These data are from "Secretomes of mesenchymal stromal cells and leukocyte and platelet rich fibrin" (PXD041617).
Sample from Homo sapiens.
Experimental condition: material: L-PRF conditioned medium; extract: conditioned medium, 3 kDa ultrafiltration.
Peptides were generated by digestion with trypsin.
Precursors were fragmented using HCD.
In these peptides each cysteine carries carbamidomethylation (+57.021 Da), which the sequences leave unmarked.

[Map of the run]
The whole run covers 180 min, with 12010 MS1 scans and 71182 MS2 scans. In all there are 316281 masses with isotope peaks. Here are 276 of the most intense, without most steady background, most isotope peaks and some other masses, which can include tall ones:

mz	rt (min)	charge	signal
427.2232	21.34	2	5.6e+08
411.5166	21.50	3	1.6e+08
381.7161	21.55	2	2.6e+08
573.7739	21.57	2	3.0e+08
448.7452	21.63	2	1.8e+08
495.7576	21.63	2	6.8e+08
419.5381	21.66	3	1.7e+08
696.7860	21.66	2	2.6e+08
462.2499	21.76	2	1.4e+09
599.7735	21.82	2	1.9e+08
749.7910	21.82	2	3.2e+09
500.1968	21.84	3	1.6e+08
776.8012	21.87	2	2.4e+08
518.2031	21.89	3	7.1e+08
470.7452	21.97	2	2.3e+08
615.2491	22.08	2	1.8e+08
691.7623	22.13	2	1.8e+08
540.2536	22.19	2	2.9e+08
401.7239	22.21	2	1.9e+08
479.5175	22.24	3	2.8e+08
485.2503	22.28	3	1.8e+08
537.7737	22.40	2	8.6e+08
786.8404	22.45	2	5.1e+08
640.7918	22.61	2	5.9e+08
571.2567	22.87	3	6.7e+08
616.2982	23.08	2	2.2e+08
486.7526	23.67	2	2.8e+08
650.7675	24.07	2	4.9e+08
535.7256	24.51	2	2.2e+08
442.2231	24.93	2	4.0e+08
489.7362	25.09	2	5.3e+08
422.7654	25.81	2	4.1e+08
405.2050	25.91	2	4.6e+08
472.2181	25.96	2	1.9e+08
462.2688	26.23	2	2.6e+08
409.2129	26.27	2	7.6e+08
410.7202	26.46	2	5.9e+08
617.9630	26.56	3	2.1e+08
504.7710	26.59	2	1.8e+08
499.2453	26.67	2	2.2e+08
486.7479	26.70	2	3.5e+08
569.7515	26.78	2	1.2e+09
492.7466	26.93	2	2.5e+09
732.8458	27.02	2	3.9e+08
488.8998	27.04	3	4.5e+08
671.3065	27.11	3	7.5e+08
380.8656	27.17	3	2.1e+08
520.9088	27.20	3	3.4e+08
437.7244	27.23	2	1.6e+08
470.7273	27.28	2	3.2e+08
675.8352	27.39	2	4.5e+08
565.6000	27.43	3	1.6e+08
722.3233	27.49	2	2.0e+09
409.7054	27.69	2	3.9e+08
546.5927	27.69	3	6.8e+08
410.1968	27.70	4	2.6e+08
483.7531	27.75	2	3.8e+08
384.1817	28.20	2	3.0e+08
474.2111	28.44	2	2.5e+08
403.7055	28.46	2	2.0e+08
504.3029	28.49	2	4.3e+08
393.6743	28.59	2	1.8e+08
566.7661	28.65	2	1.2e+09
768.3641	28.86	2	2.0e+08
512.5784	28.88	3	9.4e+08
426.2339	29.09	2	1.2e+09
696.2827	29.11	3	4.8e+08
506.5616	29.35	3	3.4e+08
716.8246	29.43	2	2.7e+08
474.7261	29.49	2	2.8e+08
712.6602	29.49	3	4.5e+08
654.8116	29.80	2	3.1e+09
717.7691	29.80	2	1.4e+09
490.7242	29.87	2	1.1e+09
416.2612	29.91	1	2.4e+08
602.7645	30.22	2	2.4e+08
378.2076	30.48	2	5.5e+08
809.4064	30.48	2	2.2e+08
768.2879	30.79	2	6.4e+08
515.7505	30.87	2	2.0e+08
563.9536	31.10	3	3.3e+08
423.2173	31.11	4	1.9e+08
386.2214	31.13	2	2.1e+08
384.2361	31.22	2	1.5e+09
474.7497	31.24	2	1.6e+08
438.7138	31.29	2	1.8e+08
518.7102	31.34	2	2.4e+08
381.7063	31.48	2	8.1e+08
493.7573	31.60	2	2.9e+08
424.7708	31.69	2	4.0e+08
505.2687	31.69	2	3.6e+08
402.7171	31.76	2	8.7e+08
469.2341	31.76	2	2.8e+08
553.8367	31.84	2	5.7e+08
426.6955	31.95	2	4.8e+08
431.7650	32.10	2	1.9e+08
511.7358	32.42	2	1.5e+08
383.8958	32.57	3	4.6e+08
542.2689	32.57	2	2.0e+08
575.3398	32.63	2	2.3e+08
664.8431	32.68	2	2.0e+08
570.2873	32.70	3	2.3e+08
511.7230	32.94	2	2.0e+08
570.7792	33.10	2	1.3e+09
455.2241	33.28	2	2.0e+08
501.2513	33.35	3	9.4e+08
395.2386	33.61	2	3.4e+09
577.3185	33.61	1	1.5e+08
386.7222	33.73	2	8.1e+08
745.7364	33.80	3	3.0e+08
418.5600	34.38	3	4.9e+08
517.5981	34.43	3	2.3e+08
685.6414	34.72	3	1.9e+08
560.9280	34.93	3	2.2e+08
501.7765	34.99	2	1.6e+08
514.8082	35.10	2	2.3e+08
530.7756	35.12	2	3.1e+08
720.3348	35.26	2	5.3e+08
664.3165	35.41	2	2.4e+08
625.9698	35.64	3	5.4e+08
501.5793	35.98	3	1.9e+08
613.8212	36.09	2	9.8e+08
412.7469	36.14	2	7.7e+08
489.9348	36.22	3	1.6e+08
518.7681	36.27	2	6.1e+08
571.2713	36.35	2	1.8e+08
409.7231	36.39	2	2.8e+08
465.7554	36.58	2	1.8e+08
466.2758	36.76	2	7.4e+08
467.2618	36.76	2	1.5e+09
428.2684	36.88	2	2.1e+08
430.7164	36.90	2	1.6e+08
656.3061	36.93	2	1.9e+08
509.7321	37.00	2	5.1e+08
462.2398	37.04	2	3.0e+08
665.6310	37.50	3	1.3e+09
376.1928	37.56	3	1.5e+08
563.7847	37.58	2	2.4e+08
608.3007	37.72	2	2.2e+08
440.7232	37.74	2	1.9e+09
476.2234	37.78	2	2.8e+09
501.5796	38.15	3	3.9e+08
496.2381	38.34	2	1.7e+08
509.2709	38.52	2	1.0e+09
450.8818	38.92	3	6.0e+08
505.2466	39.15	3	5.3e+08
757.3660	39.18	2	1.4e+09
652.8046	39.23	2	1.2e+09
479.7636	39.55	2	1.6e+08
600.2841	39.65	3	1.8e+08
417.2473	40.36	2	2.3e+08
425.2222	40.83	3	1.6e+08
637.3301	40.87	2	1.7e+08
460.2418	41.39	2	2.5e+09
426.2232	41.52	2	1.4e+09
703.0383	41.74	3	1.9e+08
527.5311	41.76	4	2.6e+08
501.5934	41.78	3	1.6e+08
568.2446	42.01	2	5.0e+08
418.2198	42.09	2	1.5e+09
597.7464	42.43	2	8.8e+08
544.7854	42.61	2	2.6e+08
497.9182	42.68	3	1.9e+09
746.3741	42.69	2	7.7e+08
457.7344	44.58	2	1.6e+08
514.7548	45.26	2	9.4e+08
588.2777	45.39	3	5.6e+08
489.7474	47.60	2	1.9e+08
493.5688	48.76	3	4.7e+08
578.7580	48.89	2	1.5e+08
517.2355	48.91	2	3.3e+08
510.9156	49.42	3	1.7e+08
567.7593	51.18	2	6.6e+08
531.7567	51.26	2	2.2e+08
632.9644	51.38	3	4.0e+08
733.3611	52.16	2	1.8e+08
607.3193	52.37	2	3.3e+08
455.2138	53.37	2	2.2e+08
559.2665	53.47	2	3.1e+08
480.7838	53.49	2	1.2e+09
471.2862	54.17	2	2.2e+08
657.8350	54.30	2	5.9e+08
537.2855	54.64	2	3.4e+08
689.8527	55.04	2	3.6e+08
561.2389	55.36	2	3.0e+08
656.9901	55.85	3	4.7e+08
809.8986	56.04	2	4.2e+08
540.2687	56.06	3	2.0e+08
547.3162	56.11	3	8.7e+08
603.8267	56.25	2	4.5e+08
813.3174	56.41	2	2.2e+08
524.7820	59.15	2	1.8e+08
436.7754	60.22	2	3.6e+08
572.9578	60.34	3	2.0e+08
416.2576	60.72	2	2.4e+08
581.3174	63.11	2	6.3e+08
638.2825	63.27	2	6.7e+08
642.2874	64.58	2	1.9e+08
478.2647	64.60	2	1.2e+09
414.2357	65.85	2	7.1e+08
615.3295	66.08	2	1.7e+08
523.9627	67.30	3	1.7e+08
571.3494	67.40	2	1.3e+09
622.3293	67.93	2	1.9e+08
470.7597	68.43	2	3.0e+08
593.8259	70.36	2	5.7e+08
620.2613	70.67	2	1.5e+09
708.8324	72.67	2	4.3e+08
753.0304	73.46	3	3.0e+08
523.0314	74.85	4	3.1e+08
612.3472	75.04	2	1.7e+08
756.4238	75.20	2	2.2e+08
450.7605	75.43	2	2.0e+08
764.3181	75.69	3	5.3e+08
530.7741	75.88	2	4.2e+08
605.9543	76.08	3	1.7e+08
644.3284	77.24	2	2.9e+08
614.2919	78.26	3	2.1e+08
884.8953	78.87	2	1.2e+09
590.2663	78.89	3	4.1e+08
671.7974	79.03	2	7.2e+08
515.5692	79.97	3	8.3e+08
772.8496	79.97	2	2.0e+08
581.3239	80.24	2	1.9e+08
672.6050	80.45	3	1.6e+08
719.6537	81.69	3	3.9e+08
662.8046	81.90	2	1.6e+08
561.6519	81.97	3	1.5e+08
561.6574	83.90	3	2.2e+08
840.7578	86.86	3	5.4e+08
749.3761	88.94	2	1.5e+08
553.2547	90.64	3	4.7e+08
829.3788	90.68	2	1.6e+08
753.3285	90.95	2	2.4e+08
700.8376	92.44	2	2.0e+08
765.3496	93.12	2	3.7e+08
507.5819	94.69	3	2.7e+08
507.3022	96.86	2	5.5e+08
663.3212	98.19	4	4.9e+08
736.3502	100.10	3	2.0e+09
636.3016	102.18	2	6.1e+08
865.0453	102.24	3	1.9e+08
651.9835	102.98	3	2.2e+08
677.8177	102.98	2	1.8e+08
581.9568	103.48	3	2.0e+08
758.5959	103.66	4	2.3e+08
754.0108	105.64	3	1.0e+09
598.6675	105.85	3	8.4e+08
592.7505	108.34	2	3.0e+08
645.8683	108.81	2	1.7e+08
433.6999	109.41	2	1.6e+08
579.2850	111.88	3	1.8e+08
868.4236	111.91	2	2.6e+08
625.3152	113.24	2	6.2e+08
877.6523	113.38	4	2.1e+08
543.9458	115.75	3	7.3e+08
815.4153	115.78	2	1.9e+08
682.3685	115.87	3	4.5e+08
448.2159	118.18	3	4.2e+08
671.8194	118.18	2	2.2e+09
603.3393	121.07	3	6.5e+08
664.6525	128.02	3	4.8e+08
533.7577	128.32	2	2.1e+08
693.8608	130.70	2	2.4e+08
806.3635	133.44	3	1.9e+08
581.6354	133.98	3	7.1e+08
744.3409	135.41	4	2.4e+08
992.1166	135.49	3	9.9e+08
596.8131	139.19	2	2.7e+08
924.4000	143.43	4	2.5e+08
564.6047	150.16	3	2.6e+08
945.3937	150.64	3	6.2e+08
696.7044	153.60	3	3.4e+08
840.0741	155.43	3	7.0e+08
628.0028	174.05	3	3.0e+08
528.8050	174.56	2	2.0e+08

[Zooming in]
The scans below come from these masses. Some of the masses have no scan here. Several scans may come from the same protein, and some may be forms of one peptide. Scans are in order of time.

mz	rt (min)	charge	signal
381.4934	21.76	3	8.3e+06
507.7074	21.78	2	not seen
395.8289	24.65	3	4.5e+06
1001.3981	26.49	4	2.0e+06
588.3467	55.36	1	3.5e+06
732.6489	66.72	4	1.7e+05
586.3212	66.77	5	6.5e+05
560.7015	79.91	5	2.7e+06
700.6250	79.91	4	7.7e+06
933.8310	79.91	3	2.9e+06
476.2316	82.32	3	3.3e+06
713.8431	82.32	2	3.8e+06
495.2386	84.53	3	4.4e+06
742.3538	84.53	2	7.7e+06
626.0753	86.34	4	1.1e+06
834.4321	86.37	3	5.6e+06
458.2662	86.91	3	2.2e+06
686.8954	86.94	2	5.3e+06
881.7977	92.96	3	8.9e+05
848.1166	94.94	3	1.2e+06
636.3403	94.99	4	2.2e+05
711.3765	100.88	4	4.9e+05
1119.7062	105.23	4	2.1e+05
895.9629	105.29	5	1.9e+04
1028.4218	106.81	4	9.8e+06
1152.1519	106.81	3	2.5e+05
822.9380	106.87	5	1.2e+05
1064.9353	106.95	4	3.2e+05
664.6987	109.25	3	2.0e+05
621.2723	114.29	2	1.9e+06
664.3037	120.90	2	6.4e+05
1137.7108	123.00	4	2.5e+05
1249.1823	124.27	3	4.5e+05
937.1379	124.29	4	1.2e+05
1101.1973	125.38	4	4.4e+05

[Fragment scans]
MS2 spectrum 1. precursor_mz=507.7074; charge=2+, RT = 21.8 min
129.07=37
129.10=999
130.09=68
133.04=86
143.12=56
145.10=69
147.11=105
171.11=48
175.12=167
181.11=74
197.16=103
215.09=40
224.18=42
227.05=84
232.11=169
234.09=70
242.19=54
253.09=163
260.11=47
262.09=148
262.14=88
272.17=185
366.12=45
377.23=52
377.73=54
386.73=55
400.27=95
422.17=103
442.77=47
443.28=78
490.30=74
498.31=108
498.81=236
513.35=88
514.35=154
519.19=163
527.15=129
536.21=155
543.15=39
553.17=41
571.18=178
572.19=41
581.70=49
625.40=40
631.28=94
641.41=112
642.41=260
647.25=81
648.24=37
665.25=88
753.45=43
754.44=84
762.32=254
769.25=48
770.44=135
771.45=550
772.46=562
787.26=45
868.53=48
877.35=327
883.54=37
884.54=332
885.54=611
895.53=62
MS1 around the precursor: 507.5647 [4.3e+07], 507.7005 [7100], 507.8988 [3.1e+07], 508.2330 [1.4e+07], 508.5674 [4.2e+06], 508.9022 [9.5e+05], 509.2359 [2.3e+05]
Putative IDs:
- HDMGHMMR 75%
Matched peaks: y1 at 175.12, b2 at 253.09, b3-H2O at 366.12, y5 at 631.28, y6 at 762.32, y7 at 877.35

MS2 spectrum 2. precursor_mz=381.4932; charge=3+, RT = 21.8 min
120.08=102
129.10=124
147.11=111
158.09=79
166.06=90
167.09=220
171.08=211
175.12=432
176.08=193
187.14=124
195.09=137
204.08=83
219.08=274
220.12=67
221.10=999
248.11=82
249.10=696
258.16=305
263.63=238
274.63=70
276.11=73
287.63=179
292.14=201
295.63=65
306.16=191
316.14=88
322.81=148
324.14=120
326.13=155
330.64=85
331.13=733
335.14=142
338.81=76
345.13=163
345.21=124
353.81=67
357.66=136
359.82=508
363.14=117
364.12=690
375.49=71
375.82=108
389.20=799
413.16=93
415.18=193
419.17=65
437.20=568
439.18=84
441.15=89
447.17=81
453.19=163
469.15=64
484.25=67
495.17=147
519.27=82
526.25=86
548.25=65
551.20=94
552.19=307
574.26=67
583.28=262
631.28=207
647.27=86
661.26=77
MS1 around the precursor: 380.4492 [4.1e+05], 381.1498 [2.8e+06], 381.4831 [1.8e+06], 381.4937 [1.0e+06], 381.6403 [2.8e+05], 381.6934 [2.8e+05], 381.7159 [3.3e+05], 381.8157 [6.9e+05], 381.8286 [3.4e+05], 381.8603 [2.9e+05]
Putative IDs:
- QHDMGHMMR 99%
Matched peaks: y1-NH3 at 158.09, y1 at 175.12, b2-H2O at 248.11, b2-NH3 at 249.10, y4++ at 287.63, y2 at 306.16, y5++ at 316.14, y8+++ at 338.81, b6-NH3++ at 345.13, b3-H2O at 363.14, b3-NH3 at 364.12, parent-H2O+++ at 375.49, parent-NH3+++ at 375.82, y3 at 437.20, y7++ at 439.18, b4-NH3 at 495.17, b5-H2O at 551.20, b5-NH3 at 552.19, y4 at 574.26, y5 at 631.28

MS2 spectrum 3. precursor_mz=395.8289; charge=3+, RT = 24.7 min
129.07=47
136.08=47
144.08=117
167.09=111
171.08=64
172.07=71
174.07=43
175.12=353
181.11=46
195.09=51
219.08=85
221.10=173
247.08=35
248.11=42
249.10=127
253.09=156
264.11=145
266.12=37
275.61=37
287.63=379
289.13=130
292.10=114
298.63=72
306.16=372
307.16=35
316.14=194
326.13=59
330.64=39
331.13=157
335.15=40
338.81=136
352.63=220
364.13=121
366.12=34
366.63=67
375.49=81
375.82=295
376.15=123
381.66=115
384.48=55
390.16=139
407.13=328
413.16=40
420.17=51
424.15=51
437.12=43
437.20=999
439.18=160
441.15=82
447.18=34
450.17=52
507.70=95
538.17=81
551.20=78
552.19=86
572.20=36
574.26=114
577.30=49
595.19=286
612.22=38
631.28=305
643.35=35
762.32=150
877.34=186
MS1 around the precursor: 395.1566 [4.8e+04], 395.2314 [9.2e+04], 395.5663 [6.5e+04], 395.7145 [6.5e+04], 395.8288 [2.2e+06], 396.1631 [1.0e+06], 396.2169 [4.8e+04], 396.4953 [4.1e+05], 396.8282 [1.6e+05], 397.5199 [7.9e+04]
Compared with scan 2, this peptide measures about 43.01 Da heavier. Shared peaks include scan 2's y2, y3, y4, y4++, y5, y5++, y7++ and y8+++.
Putative IDs:
- [Carbamyl]-QHDMGHMMR 80%
Matched peaks: a1 at 144.08, GH-CO internal at 167.09, b1 at 172.07, y1 at 175.12, GH internal at 195.09, HD internal at 253.09, y4++ at 287.63, y2-NH3 at 289.13, b2-NH3 at 292.10, y2 at 306.16, y5++ at 316.14, MGH internal at 326.13, y8+++ at 338.81, b6-NH3++ at 366.63, y6++ at 381.66, parent-NH3+++ at 390.16, b3-NH3 at 407.13, y3-NH3 at 420.17, b3 at 424.15, y3 at 437.20, y7++ at 439.18, HDMG internal at 441.15, y8++ at 507.70, b4-NH3 at 538.17, y4 at 574.26, b5-NH3 at 595.19, b5 at 612.22, y5 at 631.28, y6 at 762.32, y7 at 877.34

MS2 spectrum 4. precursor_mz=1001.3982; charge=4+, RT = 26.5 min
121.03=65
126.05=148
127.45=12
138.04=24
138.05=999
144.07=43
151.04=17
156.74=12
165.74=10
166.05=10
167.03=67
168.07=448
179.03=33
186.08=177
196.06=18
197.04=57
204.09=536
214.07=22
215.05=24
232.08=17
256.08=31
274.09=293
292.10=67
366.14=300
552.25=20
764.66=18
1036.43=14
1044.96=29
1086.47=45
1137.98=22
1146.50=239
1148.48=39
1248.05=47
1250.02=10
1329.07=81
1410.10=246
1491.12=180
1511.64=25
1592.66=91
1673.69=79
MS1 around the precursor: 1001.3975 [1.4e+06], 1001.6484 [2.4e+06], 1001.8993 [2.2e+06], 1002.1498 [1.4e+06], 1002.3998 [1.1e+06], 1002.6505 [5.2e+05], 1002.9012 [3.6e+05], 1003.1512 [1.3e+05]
Putative IDs: not identified

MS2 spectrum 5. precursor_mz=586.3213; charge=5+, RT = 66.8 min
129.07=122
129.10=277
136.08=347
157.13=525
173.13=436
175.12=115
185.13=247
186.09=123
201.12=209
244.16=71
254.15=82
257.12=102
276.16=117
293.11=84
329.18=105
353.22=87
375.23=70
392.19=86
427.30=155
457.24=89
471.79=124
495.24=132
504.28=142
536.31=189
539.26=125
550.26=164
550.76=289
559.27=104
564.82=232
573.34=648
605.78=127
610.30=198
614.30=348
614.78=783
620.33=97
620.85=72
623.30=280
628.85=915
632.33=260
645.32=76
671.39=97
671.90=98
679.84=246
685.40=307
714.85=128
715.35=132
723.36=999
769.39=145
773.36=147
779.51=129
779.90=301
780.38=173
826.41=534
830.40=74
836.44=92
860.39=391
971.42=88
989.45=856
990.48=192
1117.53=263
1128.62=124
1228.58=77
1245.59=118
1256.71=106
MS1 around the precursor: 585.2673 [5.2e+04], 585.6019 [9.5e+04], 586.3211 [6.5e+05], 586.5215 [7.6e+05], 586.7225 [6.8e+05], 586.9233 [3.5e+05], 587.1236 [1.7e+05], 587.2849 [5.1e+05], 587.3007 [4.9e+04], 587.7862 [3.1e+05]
Putative IDs:
- KGLKPGVVYEGQLISIQQYGHQEVTR 99%
Matched peaks: immonium Y at 136.08, IS-CO internal at 173.13, y1 at 175.12, GQ internal at 186.09, IS internal at 201.12, PGV internal at 254.15, QQ internal at 257.12, y2 at 276.16, YE internal at 293.11, SIQ internal at 329.18, PGVV internal at 353.22, y3 at 375.23, b4 at 427.30, SIQQ internal at 457.24, b9++ at 471.79, y8++ at 495.24, y4 at 504.28, b10++ at 536.31, y9-H2O++ at 550.26, y9-NH3++ at 550.76, y9++ at 559.27, b11++ at 564.82, y10-H2O++ at 614.30, y10-NH3++ at 614.78, y10++ at 623.30, b12++ at 628.85, y5 at 632.33, y11++ at 679.84, b13++ at 685.40, y12-NH3++ at 714.85, y12-NH3++ M+1 at 715.35, y12++ at 723.36, y6 at 769.39, b8 at 779.51, y13++ at 779.90, y7 at 826.41, y14++ at 836.44, y9 at 1117.53, y10-NH3 at 1228.58, y10 at 1245.59

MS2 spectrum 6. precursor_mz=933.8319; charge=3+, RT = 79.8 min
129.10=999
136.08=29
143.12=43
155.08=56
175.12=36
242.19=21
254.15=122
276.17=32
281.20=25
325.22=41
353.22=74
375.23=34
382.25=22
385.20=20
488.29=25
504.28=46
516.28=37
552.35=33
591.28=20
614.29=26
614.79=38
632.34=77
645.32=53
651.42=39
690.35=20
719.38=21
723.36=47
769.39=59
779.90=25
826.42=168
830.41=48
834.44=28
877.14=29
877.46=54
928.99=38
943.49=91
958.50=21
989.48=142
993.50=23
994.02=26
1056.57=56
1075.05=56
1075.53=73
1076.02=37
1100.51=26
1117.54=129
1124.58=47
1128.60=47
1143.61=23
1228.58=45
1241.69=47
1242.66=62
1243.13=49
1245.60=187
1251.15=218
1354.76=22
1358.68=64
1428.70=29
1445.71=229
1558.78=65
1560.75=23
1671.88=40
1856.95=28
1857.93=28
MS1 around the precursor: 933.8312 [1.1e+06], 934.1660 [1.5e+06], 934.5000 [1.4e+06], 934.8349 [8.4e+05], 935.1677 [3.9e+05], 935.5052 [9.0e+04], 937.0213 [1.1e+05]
Relative to scan 5, the neutral mass is about 128.10 Da lighter. Recurring here: scan 5's y4, y5, y6, y7, y9, y10, y12++ and y13++. Moved by the same mass: that scan's b8 to 651.42 (b7 here).
Putative IDs:
- GLKPGVVYEGQLISIQQYGHQEVTR 99%
Matched peaks: immonium Y at 136.08, a2 at 143.12, PG internal at 155.08, y1 at 175.12, LK internal at 242.19, PGV internal at 254.15, y2 at 276.17, b3-H2O at 281.20, PGVV internal at 353.22, y3 at 375.23, KPGV internal at 382.25, y6++ at 385.20, y4 at 504.28, PGVVY internal at 516.28, b6 at 552.35, y10-H2O++ at 614.29, y10-NH3++ at 614.79, y5 at 632.34, PGVVYE internal at 645.32, b7 at 651.42, y12++ at 723.36, y6 at 769.39, y13++ at 779.90, y7 at 826.42, y23+++ at 877.14, y23+++ M+1 at 877.46, y16++ at 928.99, y8 at 989.48, y17++ at 993.50, y18++ at 1075.05, y9-NH3 at 1100.51, y9 at 1117.54, y19++ at 1124.58, b11 at 1128.60, y10-NH3 at 1228.58, b12 at 1241.69, y10 at 1245.60, y22++ at 1251.15, b13 at 1354.76, y11 at 1358.68, y12-NH3 at 1428.70, y12 at 1445.71, y13 at 1558.78, y14 at 1671.88, y16 at 1856.95

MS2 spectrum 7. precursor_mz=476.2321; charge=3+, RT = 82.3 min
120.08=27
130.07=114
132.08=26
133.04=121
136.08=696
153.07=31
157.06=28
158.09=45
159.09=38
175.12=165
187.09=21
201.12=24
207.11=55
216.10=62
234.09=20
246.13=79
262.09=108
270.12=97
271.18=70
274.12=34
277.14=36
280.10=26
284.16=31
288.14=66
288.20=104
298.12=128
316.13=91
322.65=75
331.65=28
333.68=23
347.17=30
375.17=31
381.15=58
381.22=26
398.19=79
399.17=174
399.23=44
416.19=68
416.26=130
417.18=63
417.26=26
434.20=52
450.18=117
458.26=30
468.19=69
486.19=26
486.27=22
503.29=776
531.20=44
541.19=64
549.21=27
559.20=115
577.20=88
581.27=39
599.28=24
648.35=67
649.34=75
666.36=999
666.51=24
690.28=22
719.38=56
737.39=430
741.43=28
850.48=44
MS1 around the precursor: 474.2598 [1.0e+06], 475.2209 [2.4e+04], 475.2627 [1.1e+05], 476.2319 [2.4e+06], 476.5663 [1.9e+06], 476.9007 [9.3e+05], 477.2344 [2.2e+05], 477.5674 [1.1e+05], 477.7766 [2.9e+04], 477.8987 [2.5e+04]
Putative IDs:
- EWTCIAYSQLR 99%
Matched peaks: immonium C(cam) at 133.04, immonium Y at 136.08, y1-NH3 at 158.09, immonium W at 159.09, y1 at 175.12, SQ internal at 216.10, TC-CO internal at 234.09, CI-CO internal at 246.13, TC internal at 262.09, y2-NH3 at 271.18, CI internal at 274.12, a2 at 288.14, y2 at 288.20, b2-H2O at 298.12, b2 at 316.13, y5++ at 333.68, TCI internal at 375.17, b3-H2O at 399.17, y3-NH3 at 399.23, y3 at 416.26, b3 at 417.18, y4-NH3 at 486.27, y4 at 503.29, a4 at 549.21, b4-H2O at 559.20, b4 at 577.20, y5-H2O at 648.35, y5-NH3 at 649.34, y5 at 666.36, y6-H2O at 719.38, y6 at 737.39, y7 at 850.48

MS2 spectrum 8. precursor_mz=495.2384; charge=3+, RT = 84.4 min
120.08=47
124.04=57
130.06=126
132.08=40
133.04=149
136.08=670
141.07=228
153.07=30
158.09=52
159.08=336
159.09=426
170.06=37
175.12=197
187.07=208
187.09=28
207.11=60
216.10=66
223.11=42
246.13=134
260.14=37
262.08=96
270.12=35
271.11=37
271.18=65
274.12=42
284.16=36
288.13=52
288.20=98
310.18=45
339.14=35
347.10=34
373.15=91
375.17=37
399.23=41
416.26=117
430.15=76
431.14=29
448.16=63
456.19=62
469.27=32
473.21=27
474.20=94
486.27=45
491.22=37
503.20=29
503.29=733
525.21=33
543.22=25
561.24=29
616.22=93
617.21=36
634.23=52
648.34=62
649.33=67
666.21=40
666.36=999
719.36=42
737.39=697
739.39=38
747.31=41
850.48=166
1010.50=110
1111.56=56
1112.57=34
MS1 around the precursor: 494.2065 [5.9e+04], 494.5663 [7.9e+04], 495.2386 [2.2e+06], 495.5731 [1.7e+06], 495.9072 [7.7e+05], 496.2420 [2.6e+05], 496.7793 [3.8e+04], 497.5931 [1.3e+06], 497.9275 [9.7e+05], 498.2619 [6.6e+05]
Against scan 7, this peptide measures about 57.02 Da heavier. Recurring here: that scan's y1, y2, y3, y4, y5, y6 and y7. Moved by the same mass: scan 7's b2 to 373.15 (b3 here), b3 to 474.20 (b4 here), b4 to 634.23 (b5 here).
Putative IDs:
- GEWTCIAYSQLR 99%
Matched peaks: immonium C(cam) at 133.04, immonium Y at 136.08, y1-NH3 at 158.09, a2 at 159.08, immonium W at 159.09, y1 at 175.12, b2 at 187.07, SQ internal at 216.10, CI-CO internal at 246.13, WT-CO internal at 260.14, TC internal at 262.08, WT-H2O internal at 270.12, y2-NH3 at 271.18, CI internal at 274.12, WT internal at 288.13, y2 at 288.20, b3 at 373.15, TCI internal at 375.17, y3-NH3 at 399.23, y3 at 416.26, b4-H2O at 456.19, b4 at 474.20, y4-NH3 at 486.27, y4 at 503.29, b5-H2O at 616.22, b5 at 634.23, y5-H2O at 648.34, y5 at 666.36, y6 at 737.39, b6 at 747.31, y7 at 850.48, y8 at 1010.50, y9 at 1111.56

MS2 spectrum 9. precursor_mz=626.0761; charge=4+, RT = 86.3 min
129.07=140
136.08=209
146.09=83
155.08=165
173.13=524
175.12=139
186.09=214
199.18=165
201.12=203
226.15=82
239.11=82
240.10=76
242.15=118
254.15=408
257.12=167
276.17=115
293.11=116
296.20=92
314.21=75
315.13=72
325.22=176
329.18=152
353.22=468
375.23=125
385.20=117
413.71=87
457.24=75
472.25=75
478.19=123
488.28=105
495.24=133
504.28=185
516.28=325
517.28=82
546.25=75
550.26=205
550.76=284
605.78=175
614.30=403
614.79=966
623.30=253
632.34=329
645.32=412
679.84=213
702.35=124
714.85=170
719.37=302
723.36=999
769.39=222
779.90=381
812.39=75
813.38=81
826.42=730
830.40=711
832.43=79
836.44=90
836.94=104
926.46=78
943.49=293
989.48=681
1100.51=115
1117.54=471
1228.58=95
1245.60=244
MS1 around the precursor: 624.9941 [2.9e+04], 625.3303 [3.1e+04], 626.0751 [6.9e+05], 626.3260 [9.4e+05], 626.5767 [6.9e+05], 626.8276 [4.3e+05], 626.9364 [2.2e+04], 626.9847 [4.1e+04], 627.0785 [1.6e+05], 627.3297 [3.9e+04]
Relative to scan 6, the neutral mass is about 298.20 Da lighter. The peaks in common include scan 6's y6, y6++, y7, y8, y9, y10, y12++ and y13++. Moved by the same mass: scan 6's b6 to 254.15 (b3 here), b7 to 353.22 (b4 here), b11 to 830.40 (b8 here), b12 to 943.49 (b9 here).
Putative IDs:
- PGVVYEGQLISIQQYGHQEVTR 99%
Matched peaks: immonium Y at 136.08, b2 at 155.08, IS-CO internal at 173.13, y1 at 175.12, GQ internal at 186.09, IS internal at 201.12, a3 at 226.15, QL internal at 242.15, b3 at 254.15, QQ internal at 257.12, y2 at 276.17, YE internal at 293.11, LIS-H2O internal at 296.20, LIS internal at 314.21, EGQ internal at 315.13, a4 at 325.22, SIQ internal at 329.18, b4 at 353.22, y3 at 375.23, y6++ at 385.20, y7++ at 413.71, YEGQ internal at 478.19, y8++ at 495.24, y4 at 504.28, b5 at 516.28, y9-H2O++ at 550.26, y9-NH3++ at 550.76, y10-H2O++ at 614.30, y10-NH3++ at 614.79, y10++ at 623.30, y5 at 632.34, b6 at 645.32, y11++ at 679.84, b7 at 702.35, y12-NH3++ at 714.85, y12++ at 723.36, y6 at 769.39, y13++ at 779.90, b8-H2O at 812.39, b8-NH3 at 813.38, y7 at 826.42, b8 at 830.40, y14++ at 836.44, y14++ M+1 at 836.94, b9-NH3 at 926.46, b9 at 943.49, y8 at 989.48, y9-NH3 at 1100.51, y9 at 1117.54, y10-NH3 at 1228.58, y10 at 1245.60

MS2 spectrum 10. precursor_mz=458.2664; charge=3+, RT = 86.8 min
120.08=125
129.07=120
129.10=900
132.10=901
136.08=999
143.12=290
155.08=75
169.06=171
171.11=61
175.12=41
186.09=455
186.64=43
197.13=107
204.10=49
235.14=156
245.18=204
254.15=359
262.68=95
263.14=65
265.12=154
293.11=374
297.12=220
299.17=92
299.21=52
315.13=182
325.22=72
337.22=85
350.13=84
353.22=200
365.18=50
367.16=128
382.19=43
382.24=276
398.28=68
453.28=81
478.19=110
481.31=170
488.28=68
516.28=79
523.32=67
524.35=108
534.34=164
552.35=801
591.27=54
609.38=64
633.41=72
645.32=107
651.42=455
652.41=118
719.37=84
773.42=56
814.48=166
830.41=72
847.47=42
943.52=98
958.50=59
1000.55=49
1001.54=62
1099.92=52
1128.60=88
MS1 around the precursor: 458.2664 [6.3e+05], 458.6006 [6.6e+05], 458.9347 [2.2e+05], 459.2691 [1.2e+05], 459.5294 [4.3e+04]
Compared with scan 6, the neutral mass is about 1426.70 Da lighter. Recurring here: that scan's b6, b7 and b11. Shifted by that mass: scan 6's y14 to 245.18 (y2 here).
Putative IDs:
- GLKPGVVYEGQLI 99%
Matched peaks: y1 at 132.10, immonium Y at 136.08, a2 at 143.12, PG internal at 155.08, b2 at 171.11, GQ internal at 186.09, VY-CO internal at 235.14, y2 at 245.18, PGV internal at 254.15, VY internal at 263.14, YE-CO internal at 265.12, YE internal at 293.11, EGQ-H2O internal at 297.12, GQL internal at 299.17, b3 at 299.21, EGQ internal at 315.13, YEG internal at 350.13, PGVV internal at 353.22, KPGV internal at 382.24, b5 at 453.28, YEGQ internal at 478.19, PGVVY internal at 516.28, a6 at 524.35, b6-H2O at 534.34, b6 at 552.35, b7-H2O at 633.41, PGVVYE internal at 645.32, b7 at 651.42, b8 at 814.48, b9 at 943.52, b10 at 1000.55, b11 at 1128.60

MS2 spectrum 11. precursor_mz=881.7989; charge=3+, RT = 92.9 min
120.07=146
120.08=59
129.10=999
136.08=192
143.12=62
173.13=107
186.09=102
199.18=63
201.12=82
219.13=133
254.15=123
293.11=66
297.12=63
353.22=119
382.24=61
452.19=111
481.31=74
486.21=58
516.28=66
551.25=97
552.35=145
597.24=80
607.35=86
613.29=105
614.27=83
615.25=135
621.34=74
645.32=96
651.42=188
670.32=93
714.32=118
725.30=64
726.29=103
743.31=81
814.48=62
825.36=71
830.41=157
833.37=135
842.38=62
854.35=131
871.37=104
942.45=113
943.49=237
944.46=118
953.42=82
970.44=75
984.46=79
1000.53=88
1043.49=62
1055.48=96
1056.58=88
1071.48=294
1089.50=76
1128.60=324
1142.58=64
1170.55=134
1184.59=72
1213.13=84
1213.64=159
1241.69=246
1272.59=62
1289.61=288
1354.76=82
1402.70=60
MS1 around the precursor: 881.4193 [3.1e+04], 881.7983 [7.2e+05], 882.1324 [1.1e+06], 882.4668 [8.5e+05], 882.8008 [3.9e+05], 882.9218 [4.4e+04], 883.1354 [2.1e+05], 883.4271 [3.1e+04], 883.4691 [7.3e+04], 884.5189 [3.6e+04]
Relative to scan 6, this peptide measures about 156.10 Da lighter. Recurring here: that scan's b6, b7, b11, b12 and b13. Shifted by that mass: that scan's y2 to 120.07 (y1 here), y3 to 219.13 (y2 here), y6 to 613.29 (y5 here), y7 to 670.32 (y6 here), y8 to 833.37 (y7 here).
Putative IDs:
- GLKPGVVYEGQLISIQQYGHQEVT 99%
Matched peaks: y1 at 120.07, immonium Y at 136.08, a2 at 143.12, GQ internal at 186.09, y2-H2O at 201.12, y2 at 219.13, PGV internal at 254.15, YE internal at 293.11, PGVV internal at 353.22, KPGV internal at 382.24, GHQE internal at 452.19, QYGH internal at 486.21, PGVVY internal at 516.28, b6 at 552.35, y5 at 613.29, b12++ at 621.34, y11++ at 645.32, b7 at 651.42, y6 at 670.32, b8 at 814.48, y7 at 833.37, b10 at 1000.53, y9-H2O at 1071.48, y9 at 1089.50, b11 at 1128.60, y10-H2O at 1184.59, b22++ at 1213.13, b22++ M+1 at 1213.64, b12 at 1241.69, y11-NH3 at 1272.59, y11 at 1289.61, b13 at 1354.76, y12 at 1402.70

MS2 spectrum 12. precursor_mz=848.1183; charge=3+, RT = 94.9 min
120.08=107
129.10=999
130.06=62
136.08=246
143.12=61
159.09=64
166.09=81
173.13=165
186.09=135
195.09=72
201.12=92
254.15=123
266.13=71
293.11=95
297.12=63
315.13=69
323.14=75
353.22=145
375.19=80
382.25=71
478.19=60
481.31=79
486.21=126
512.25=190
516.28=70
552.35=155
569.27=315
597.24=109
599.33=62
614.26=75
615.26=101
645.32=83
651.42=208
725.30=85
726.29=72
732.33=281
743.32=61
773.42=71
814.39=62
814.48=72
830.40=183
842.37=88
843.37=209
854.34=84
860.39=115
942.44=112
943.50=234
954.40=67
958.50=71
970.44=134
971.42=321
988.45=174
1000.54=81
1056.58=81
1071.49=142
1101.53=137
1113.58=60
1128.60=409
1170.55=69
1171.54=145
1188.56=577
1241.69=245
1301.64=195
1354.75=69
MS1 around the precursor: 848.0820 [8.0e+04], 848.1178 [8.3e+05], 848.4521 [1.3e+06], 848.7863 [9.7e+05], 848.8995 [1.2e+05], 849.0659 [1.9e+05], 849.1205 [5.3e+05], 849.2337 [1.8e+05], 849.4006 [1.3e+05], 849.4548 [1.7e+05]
Relative to scan 11, the neutral mass is about 101.04 Da lighter. Shared peaks include that scan's b6, b7, b8, b10, b11 and b12. Shifted by that mass: scan 11's y5 to 512.25 (y4 here), y6 to 569.27 (y5 here), y7 to 732.33 (y6 here), y9 to 988.45 (y8 here), y11 to 1188.56 (y10 here).
Putative IDs:
- GLKPGVVYEGQLISIQQYGHQEV 99%
Matched peaks: immonium Y at 136.08, a2 at 143.12, IS-CO internal at 173.13, GQ internal at 186.09, GH internal at 195.09, IS internal at 201.12, PGV internal at 254.15, HQ internal at 266.13, YE internal at 293.11, EGQ-H2O internal at 297.12, EGQ internal at 315.13, GHQ internal at 323.14, PGVV internal at 353.22, y3 at 375.19, KPGV internal at 382.25, YEGQ internal at 478.19, y8-NH3++ at 486.21, y4 at 512.25, PGVVY internal at 516.28, b6 at 552.35, y5 at 569.27, PGVVYE internal at 645.32, b7 at 651.42, y6 at 732.33, b8 at 814.48, y7-H2O at 842.37, y7-NH3 at 843.37, y7 at 860.39, y8-H2O at 970.44, y8-NH3 at 971.42, y8 at 988.45, b10 at 1000.54, y9 at 1101.53, b11 at 1128.60, y10-H2O at 1170.55, y10-NH3 at 1171.54, y10 at 1188.56, b12 at 1241.69, y11 at 1301.64

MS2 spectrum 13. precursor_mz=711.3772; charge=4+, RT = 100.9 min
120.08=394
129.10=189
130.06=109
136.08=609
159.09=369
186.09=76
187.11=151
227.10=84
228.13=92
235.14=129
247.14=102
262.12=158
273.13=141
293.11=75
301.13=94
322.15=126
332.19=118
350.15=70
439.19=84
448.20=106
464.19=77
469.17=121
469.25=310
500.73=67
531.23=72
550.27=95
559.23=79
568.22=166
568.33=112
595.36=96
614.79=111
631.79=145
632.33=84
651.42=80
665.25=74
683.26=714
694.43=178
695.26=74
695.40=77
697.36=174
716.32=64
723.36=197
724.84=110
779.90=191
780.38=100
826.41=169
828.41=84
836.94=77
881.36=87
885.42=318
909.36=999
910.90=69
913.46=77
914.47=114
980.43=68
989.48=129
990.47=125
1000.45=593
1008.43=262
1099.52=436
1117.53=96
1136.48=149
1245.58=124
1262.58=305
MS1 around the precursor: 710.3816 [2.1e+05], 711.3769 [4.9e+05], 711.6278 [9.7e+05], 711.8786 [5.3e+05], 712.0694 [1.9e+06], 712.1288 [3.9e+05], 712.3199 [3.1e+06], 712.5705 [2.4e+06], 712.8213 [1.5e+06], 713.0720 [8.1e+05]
Putative IDs:
- [Carbamyl]-GLKPGVVYEGQLISIQQYGHQEVTR 30%
Matched peaks: immonium Y at 136.08, y9-H2O++ at 550.27, b6 at 595.36, y10-NH3++ at 614.79, y5 at 632.33, b7 at 694.43, y12++ at 723.36, y13++ at 779.90, y7 at 826.41, y8 at 989.48, y9-H2O at 1099.52, y9 at 1117.53, y10 at 1245.58

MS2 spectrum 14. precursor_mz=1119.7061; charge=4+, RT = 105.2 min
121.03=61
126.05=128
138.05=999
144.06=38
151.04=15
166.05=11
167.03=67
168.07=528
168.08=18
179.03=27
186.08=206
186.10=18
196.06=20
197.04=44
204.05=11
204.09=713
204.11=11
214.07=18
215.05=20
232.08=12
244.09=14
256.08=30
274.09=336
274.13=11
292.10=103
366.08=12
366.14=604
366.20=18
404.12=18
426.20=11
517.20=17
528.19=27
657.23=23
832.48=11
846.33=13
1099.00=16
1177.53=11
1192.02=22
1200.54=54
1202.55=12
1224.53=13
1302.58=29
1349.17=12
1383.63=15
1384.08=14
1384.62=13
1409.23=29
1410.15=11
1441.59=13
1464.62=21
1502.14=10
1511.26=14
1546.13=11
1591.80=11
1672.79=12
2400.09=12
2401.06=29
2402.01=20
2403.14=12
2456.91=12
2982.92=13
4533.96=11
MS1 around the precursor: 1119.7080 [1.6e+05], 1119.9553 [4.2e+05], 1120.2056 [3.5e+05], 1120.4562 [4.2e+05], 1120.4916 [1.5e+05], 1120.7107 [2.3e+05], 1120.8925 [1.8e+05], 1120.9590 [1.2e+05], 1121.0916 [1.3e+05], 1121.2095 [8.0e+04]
Putative IDs:
- DQCIVDDITYNVN[Glycan:HexNAc5Hex6NeuAc1]DTFHK 90%
Matched peaks: HexNAc fragment at 138.05, HexNAc fragment at 144.06, HexNAc-2H2O at 168.07, HexNAc-H2O at 186.08, HexNAc at 204.09, b2 at 244.09, NeuAc-H2O at 274.09, NeuAc at 292.10, HexHexNAc at 366.14, b3 at 404.12, b4 at 517.20, Hex2HexNAc at 528.19, HexHexNAcNeuAc at 657.23, b7 at 846.33, Y0++ at 1099.00, Y1++ at 1200.54, Y1 at 2400.09

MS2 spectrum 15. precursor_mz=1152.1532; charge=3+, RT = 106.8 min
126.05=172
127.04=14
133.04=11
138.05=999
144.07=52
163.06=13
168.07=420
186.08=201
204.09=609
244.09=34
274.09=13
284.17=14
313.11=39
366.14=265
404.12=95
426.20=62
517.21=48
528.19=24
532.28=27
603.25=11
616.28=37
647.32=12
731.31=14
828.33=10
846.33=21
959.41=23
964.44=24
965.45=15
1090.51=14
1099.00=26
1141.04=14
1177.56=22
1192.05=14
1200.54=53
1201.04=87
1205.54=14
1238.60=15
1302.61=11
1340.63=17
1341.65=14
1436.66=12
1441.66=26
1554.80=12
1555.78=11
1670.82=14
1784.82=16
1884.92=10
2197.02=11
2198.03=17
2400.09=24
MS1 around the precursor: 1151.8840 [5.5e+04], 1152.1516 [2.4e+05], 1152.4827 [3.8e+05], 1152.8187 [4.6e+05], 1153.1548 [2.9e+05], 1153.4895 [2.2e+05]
Putative IDs:
- DQCIVDDITYNVN[Glycan:HexNAc3Hex4]DTFHK 90%
Matched peaks: immonium C(cam) at 133.04, HexNAc fragment at 138.05, HexNAc fragment at 144.07, HexNAc-2H2O at 168.07, HexNAc-H2O at 186.08, HexNAc at 204.09, b2 at 244.09, y2 at 284.17, HexHexNAc at 366.14, b3 at 404.12, b4 at 517.21, Hex2HexNAc at 528.19, y4 at 532.28, b5 at 616.28, y5 at 647.32, b6 at 731.31, b7-H2O at 828.33, b7 at 846.33, b8 at 959.41, Y0++ at 1099.00, Y1++ at 1200.54, Y1++ M+1 at 1201.04, y10 at 1238.60, b12 at 1436.66, Y0 at 2197.02, Y0 M+1 at 2198.03, Y1 at 2400.09

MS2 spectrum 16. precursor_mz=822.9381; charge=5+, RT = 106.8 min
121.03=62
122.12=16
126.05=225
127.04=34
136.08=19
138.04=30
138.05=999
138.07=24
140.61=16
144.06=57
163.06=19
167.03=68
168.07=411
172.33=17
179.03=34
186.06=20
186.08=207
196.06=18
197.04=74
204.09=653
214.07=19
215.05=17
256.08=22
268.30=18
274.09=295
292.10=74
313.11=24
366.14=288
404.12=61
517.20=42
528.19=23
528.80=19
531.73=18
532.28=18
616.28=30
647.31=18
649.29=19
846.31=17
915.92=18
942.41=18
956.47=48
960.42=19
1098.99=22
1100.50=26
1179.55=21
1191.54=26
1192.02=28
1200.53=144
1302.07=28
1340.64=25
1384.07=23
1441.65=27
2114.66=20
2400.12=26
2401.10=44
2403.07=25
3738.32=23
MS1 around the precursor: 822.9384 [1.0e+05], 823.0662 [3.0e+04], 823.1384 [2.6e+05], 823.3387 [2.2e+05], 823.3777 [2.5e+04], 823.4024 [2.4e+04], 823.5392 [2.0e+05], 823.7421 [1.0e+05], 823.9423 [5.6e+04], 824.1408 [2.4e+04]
Putative IDs:
- DQCIVDDITYNVN[Glycan:HexNAc4Hex5NeuAc1]DTFHK 90%
Matched peaks: immonium Y at 136.08, HexNAc fragment at 138.05, HexNAc fragment at 144.06, HexNAc-2H2O at 168.07, HexNAc-H2O at 186.08, HexNAc at 204.09, NeuAc-H2O at 274.09, NeuAc at 292.10, HexHexNAc at 366.14, b3 at 404.12, b4 at 517.20, Hex2HexNAc at 528.19, y4 at 532.28, b5 at 616.28, y5 at 647.31, y8-H2O at 956.47, Y0++ at 1098.99, Y1++ at 1200.53, Y2++ at 1302.07

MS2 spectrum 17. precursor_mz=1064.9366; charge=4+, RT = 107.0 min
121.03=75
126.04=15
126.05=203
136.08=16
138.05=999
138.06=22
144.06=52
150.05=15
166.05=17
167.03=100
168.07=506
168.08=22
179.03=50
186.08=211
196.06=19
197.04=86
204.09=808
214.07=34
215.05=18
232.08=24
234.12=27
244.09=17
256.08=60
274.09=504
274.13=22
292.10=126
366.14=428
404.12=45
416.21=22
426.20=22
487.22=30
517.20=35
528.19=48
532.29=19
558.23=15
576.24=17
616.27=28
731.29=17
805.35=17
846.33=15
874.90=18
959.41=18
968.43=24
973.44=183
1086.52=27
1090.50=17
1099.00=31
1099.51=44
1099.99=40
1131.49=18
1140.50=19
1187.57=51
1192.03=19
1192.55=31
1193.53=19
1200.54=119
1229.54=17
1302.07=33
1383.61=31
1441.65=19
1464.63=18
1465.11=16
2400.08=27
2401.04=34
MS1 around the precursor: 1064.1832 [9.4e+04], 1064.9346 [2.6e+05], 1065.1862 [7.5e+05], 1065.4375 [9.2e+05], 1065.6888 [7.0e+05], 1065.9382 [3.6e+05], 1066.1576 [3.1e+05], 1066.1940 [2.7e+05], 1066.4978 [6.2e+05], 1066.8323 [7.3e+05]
Putative IDs:
- DQCIVDDITYNVNDTFHK with an N-glycan of about 2060 Da, composition not settled 90%
Matched peaks: immonium Y at 136.08, HexNAc fragment at 138.05, HexNAc fragment at 144.06, HexNAc-2H2O at 168.07, HexNAc-H2O at 186.08, HexNAc at 204.09, b2 at 244.09, NeuAc-H2O at 274.09, NeuAc at 292.10, HexHexNAc at 366.14, b3 at 404.12, b4 at 517.20, Hex2HexNAc at 528.19, y4 at 532.29, b5 at 616.27, b6 at 731.29, b7 at 846.33, b8 at 959.41, y16-H2O++ at 968.43, Y0++ at 1099.00, Y1++ at 1200.54, Y2++ at 1302.07, Y1 at 2400.08

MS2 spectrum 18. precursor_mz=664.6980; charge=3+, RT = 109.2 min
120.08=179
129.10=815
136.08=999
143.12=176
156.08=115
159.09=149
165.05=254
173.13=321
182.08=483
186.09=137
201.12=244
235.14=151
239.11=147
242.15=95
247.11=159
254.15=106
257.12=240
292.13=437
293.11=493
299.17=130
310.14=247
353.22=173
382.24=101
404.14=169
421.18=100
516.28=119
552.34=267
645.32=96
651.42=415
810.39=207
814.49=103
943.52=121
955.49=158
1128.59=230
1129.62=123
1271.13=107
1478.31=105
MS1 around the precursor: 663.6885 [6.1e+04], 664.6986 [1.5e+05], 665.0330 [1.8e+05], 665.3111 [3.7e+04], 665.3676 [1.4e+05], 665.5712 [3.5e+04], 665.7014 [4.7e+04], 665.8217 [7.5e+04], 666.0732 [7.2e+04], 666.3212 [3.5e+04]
Relative to scan 12, this peptide measures about 550.26 Da lighter. Recurring here: scan 12's b6, b7, b8 and b11.
Putative IDs:
- GLKPGVVYEGQLISIQQY 90%
Matched peaks: immonium Y at 136.08, a2 at 143.12, IS-CO internal at 173.13, y1 at 182.08, GQ internal at 186.09, IS internal at 201.12, QL internal at 242.15, PGV internal at 254.15, QQ internal at 257.12, y2-H2O at 292.13, y2-NH3 at 293.11, GQL internal at 299.17, y2 at 310.14, PGVV internal at 353.22, PGVVY internal at 516.28, b6 at 552.34, PGVVYE internal at 645.32, b7 at 651.42, b8 at 814.49, b9 at 943.52, b11 at 1128.59

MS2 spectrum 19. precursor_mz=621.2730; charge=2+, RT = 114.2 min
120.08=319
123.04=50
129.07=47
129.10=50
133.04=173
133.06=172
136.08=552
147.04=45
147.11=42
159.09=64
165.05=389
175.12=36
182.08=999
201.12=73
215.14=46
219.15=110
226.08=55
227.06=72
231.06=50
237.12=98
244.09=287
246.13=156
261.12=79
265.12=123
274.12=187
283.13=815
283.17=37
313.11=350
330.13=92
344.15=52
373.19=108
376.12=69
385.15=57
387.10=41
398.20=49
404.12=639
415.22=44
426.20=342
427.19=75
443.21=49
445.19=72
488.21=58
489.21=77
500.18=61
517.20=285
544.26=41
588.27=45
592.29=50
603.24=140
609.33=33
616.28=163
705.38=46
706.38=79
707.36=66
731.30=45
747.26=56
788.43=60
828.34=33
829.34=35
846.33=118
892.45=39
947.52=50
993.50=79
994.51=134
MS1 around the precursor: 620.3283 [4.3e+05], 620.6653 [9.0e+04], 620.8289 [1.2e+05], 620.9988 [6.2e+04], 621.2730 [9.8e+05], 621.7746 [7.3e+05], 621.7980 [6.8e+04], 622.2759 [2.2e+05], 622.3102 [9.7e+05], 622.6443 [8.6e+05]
Putative IDs:
- DQCIVDDITY 99%
Matched peaks: immonium C(cam) at 133.04, immonium Y at 136.08, y1 at 182.08, IT internal at 215.14, b2-H2O at 226.08, b2-NH3 at 227.06, DD internal at 231.06, b2 at 244.09, CI-CO internal at 246.13, y2-H2O at 265.12, CI internal at 274.12, y2 at 283.13, VDD internal at 330.13, DDI internal at 344.15, CIV internal at 373.19, a3 at 376.12, b3-NH3 at 387.10, b3 at 404.12, IVDD internal at 443.21, DDIT internal at 445.19, CIVD internal at 488.21, a4 at 489.21, b4-NH3 at 500.18, b4 at 517.20, b5 at 616.28, b6 at 731.30, b7 at 846.33

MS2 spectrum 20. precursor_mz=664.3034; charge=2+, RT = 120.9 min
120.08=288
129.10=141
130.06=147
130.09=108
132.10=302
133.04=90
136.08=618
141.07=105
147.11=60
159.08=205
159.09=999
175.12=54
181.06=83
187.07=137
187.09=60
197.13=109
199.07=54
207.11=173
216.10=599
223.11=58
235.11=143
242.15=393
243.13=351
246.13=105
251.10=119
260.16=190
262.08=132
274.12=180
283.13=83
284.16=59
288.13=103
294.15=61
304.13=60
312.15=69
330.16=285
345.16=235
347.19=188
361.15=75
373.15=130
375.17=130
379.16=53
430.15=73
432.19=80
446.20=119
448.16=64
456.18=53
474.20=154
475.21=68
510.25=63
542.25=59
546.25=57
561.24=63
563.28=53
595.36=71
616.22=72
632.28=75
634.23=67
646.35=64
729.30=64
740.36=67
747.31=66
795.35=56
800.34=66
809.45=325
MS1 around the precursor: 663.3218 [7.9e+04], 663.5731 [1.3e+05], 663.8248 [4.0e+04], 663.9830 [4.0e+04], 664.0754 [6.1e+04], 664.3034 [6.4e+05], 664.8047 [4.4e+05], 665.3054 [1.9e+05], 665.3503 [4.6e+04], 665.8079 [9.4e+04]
Against scan 8, this peptide measures about 156.10 Da lighter. The peaks in common include scan 8's b2, b3, b4, b5 and b6. Moved by the same mass: scan 8's y2 to 132.10 (y1 here), y3 to 260.16 (y2 here), y4 to 347.19 (y3 here), y5 to 510.25 (y4 here).
Putative IDs:
- GEWTCIAYSQL 99%
Matched peaks: y1 at 132.10, immonium C(cam) at 133.04, immonium Y at 136.08, a2 at 159.08, immonium W at 159.09, b2 at 187.07, AY-CO internal at 207.11, SQ internal at 216.10, YS-CO internal at 223.11, AY internal at 235.11, y2-H2O at 242.15, y2-NH3 at 243.13, CI-CO internal at 246.13, YS internal at 251.10, y2 at 260.16, TC internal at 262.08, CI internal at 274.12, WT internal at 288.13, y3-NH3 at 330.16, a3 at 345.16, y3 at 347.19, b3 at 373.15, TCI internal at 375.17, YSQ internal at 379.16, a4 at 446.20, WTC internal at 448.16, b4 at 474.20, y4 at 510.25, y5-H2O at 563.28, b5-H2O at 616.22, b5 at 634.23, b6-H2O at 729.30, b6 at 747.31, b7-H2O at 800.34

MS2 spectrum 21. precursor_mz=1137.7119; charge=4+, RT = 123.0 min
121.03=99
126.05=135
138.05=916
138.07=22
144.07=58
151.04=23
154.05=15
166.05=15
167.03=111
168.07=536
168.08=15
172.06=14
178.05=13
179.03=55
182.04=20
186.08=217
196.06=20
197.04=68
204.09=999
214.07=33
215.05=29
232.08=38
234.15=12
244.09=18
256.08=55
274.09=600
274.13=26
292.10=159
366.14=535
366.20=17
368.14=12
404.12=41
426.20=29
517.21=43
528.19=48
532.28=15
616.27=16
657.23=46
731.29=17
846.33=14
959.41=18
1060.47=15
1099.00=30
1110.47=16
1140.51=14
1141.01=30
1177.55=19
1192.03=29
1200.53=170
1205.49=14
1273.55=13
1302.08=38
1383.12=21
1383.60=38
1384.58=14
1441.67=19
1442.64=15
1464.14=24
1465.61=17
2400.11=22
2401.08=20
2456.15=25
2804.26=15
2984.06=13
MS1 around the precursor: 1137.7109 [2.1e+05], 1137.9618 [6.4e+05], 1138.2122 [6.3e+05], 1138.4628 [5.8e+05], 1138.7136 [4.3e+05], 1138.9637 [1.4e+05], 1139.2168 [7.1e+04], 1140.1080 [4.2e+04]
Putative IDs:
- DQCIVDDITYNVNDTFHK, glycosylated (about 2351 Da of glycan, composition uncertain) 90%
Matched peaks: HexNAc fragment at 138.05, HexNAc fragment at 144.07, HexNAc-2H2O at 168.07, HexNAc-H2O at 186.08, HexNAc at 204.09, b2 at 244.09, HexHexNAc at 366.14, b3 at 404.12, b4 at 517.21, Hex2HexNAc at 528.19, y4 at 532.28, b5 at 616.27, b7 at 846.33, b8 at 959.41, b9 at 1060.47, Y0++ at 1099.00, Y1++ at 1200.53, Y2++ at 1302.08, Y3++ at 1383.12, Y4++ at 1464.14, Y1 at 2400.11

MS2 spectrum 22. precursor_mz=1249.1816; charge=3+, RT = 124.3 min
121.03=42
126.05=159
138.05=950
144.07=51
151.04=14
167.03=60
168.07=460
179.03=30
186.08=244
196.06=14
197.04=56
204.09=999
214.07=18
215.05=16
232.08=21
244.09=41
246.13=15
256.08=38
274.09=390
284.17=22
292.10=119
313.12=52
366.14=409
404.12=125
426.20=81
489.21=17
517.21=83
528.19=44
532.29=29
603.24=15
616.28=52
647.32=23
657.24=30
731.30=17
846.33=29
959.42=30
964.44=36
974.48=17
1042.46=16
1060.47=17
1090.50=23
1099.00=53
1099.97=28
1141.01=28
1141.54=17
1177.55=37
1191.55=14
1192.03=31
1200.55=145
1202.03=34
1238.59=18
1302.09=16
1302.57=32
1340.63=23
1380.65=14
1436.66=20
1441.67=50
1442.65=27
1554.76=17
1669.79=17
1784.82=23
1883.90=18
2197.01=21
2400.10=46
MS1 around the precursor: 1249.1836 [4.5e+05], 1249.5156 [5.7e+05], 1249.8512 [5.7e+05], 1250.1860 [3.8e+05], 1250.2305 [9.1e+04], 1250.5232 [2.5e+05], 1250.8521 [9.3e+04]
Putative IDs:
- DQCIVDDITYNVN[Glycan:HexNAc3Hex4NeuAc1]DTFHK 90%
Matched peaks: HexNAc fragment at 138.05, HexNAc fragment at 144.07, HexNAc-2H2O at 168.07, HexNAc-H2O at 186.08, HexNAc at 204.09, b2 at 244.09, NeuAc-H2O at 274.09, y2 at 284.17, NeuAc at 292.10, HexHexNAc at 366.14, b3 at 404.12, a4 at 489.21, b4 at 517.21, Hex2HexNAc at 528.19, y4 at 532.29, b5 at 616.28, y5 at 647.32, HexHexNAcNeuAc at 657.24, b6 at 731.30, b7 at 846.33, b8 at 959.42, y8 at 974.48, b9-H2O at 1042.46, b9 at 1060.47, Y0++ at 1099.00, Y1++ at 1200.55, y10 at 1238.59, Y2++ at 1302.09, b12 at 1436.66, Y0 at 2197.01, Y1 at 2400.10

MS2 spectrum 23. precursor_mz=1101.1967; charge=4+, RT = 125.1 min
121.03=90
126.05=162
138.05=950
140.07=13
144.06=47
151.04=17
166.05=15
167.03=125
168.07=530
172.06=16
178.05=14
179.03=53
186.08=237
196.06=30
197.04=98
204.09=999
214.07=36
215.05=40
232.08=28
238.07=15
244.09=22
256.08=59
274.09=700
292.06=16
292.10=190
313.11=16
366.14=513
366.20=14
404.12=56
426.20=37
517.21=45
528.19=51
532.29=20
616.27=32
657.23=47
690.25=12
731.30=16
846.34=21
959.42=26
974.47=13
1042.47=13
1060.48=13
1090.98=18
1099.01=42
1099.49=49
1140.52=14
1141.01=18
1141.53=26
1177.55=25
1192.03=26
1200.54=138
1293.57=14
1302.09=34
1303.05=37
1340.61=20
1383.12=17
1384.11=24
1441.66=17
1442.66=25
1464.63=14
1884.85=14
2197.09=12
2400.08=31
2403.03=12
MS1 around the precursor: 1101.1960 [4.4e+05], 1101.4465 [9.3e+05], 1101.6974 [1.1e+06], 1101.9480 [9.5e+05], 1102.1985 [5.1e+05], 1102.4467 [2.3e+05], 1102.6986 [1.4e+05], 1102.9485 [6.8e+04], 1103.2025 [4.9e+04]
Putative IDs:
- DQCIVDDITYNVN[Glycan:HexNAc4Hex5NeuAc2]DTFHK 90%
Matched peaks: HexNAc fragment at 138.05, HexNAc fragment at 144.06, HexNAc-2H2O at 168.07, HexNAc-H2O at 186.08, HexNAc at 204.09, b2 at 244.09, NeuAc-H2O at 274.09, NeuAc at 292.10, HexHexNAc at 366.14, b3 at 404.12, b4 at 517.21, Hex2HexNAc at 528.19, y4 at 532.29, b5 at 616.27, HexHexNAcNeuAc at 657.23, b6 at 731.30, b7 at 846.34, b8 at 959.42, y8 at 974.47, b9-H2O at 1042.47, b9 at 1060.48, Y0++ at 1099.01, Y1++ at 1200.54, Y2++ at 1302.09, Y3++ at 1383.12, Y1 at 2400.08

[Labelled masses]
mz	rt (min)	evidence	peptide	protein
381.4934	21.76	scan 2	QHDMGHMMR	FN1
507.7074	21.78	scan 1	HDMGHMMR (uncertain)	FN1, if the peptide is right
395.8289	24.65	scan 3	[Carbamyl]-QHDMGHMMR (uncertain)	FN1, if the peptide is right
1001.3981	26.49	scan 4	unlabelled	-
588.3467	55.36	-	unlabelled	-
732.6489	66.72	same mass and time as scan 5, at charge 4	KGLKPGVVYEGQLISIQQYGHQEVTR	FN1
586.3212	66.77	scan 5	KGLKPGVVYEGQLISIQQYGHQEVTR	FN1
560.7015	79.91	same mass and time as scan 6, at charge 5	GLKPGVVYEGQLISIQQYGHQEVTR	FN1
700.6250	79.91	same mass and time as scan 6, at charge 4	GLKPGVVYEGQLISIQQYGHQEVTR	FN1
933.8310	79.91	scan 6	GLKPGVVYEGQLISIQQYGHQEVTR	FN1
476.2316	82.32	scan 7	EWTCIAYSQLR	FN1
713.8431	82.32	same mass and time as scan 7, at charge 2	EWTCIAYSQLR	FN1
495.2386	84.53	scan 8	GEWTCIAYSQLR	FN1
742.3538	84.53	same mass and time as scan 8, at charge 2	GEWTCIAYSQLR	FN1
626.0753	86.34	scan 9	PGVVYEGQLISIQQYGHQEVTR	FN1
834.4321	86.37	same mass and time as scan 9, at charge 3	PGVVYEGQLISIQQYGHQEVTR	FN1
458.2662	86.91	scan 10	GLKPGVVYEGQLI	FN1
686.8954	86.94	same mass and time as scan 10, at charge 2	GLKPGVVYEGQLI	FN1
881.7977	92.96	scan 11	GLKPGVVYEGQLISIQQYGHQEVT	FN1
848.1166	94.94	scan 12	GLKPGVVYEGQLISIQQYGHQEV	FN1
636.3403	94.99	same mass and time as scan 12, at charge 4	GLKPGVVYEGQLISIQQYGHQEV	FN1
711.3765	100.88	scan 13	[Carbamyl]-GLKPGVVYEGQLISIQQYGHQEVTR (only a guess)	FN1, if the peptide is right
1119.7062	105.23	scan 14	DQCIVDDITYNVN[Glycan:HexNAc5Hex6NeuAc1]DTFHK	FN1
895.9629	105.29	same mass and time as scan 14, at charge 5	DQCIVDDITYNVN[Glycan:HexNAc5Hex6NeuAc1]DTFHK	FN1
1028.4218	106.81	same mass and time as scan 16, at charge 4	DQCIVDDITYNVN[Glycan:HexNAc4Hex5NeuAc1]DTFHK	FN1
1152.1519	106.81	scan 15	DQCIVDDITYNVN[Glycan:HexNAc3Hex4]DTFHK	FN1
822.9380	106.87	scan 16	DQCIVDDITYNVN[Glycan:HexNAc4Hex5NeuAc1]DTFHK	FN1
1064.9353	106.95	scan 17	DQCIVDDITYNVNDTFHK with an N-glycan of about 2060 Da, composition not settled	FN1
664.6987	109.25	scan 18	GLKPGVVYEGQLISIQQY	FN1
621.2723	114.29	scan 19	DQCIVDDITY	FN1
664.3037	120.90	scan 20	GEWTCIAYSQL	FN1
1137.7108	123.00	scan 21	DQCIVDDITYNVNDTFHK, glycosylated (about 2351 Da of glycan, composition uncertain)	FN1
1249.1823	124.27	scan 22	DQCIVDDITYNVN[Glycan:HexNAc3Hex4NeuAc1]DTFHK	FN1
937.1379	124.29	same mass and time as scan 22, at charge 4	DQCIVDDITYNVN[Glycan:HexNAc3Hex4NeuAc1]DTFHK	FN1
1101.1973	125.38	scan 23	DQCIVDDITYNVN[Glycan:HexNAc4Hex5NeuAc2]DTFHK	FN1

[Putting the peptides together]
- Scans 2, 5, 6, 7, 8, 9, 10, 11, 12, 14, 15, 16, 17, 18, 19, 20, 21, 22 and 23: 13 peptides of Fibronectin (FN1, P02751). These scans cover residues 487-495, 504-533 and 669-694 of its 2477 residues. Scans 1, 3 and 13 may belong here too.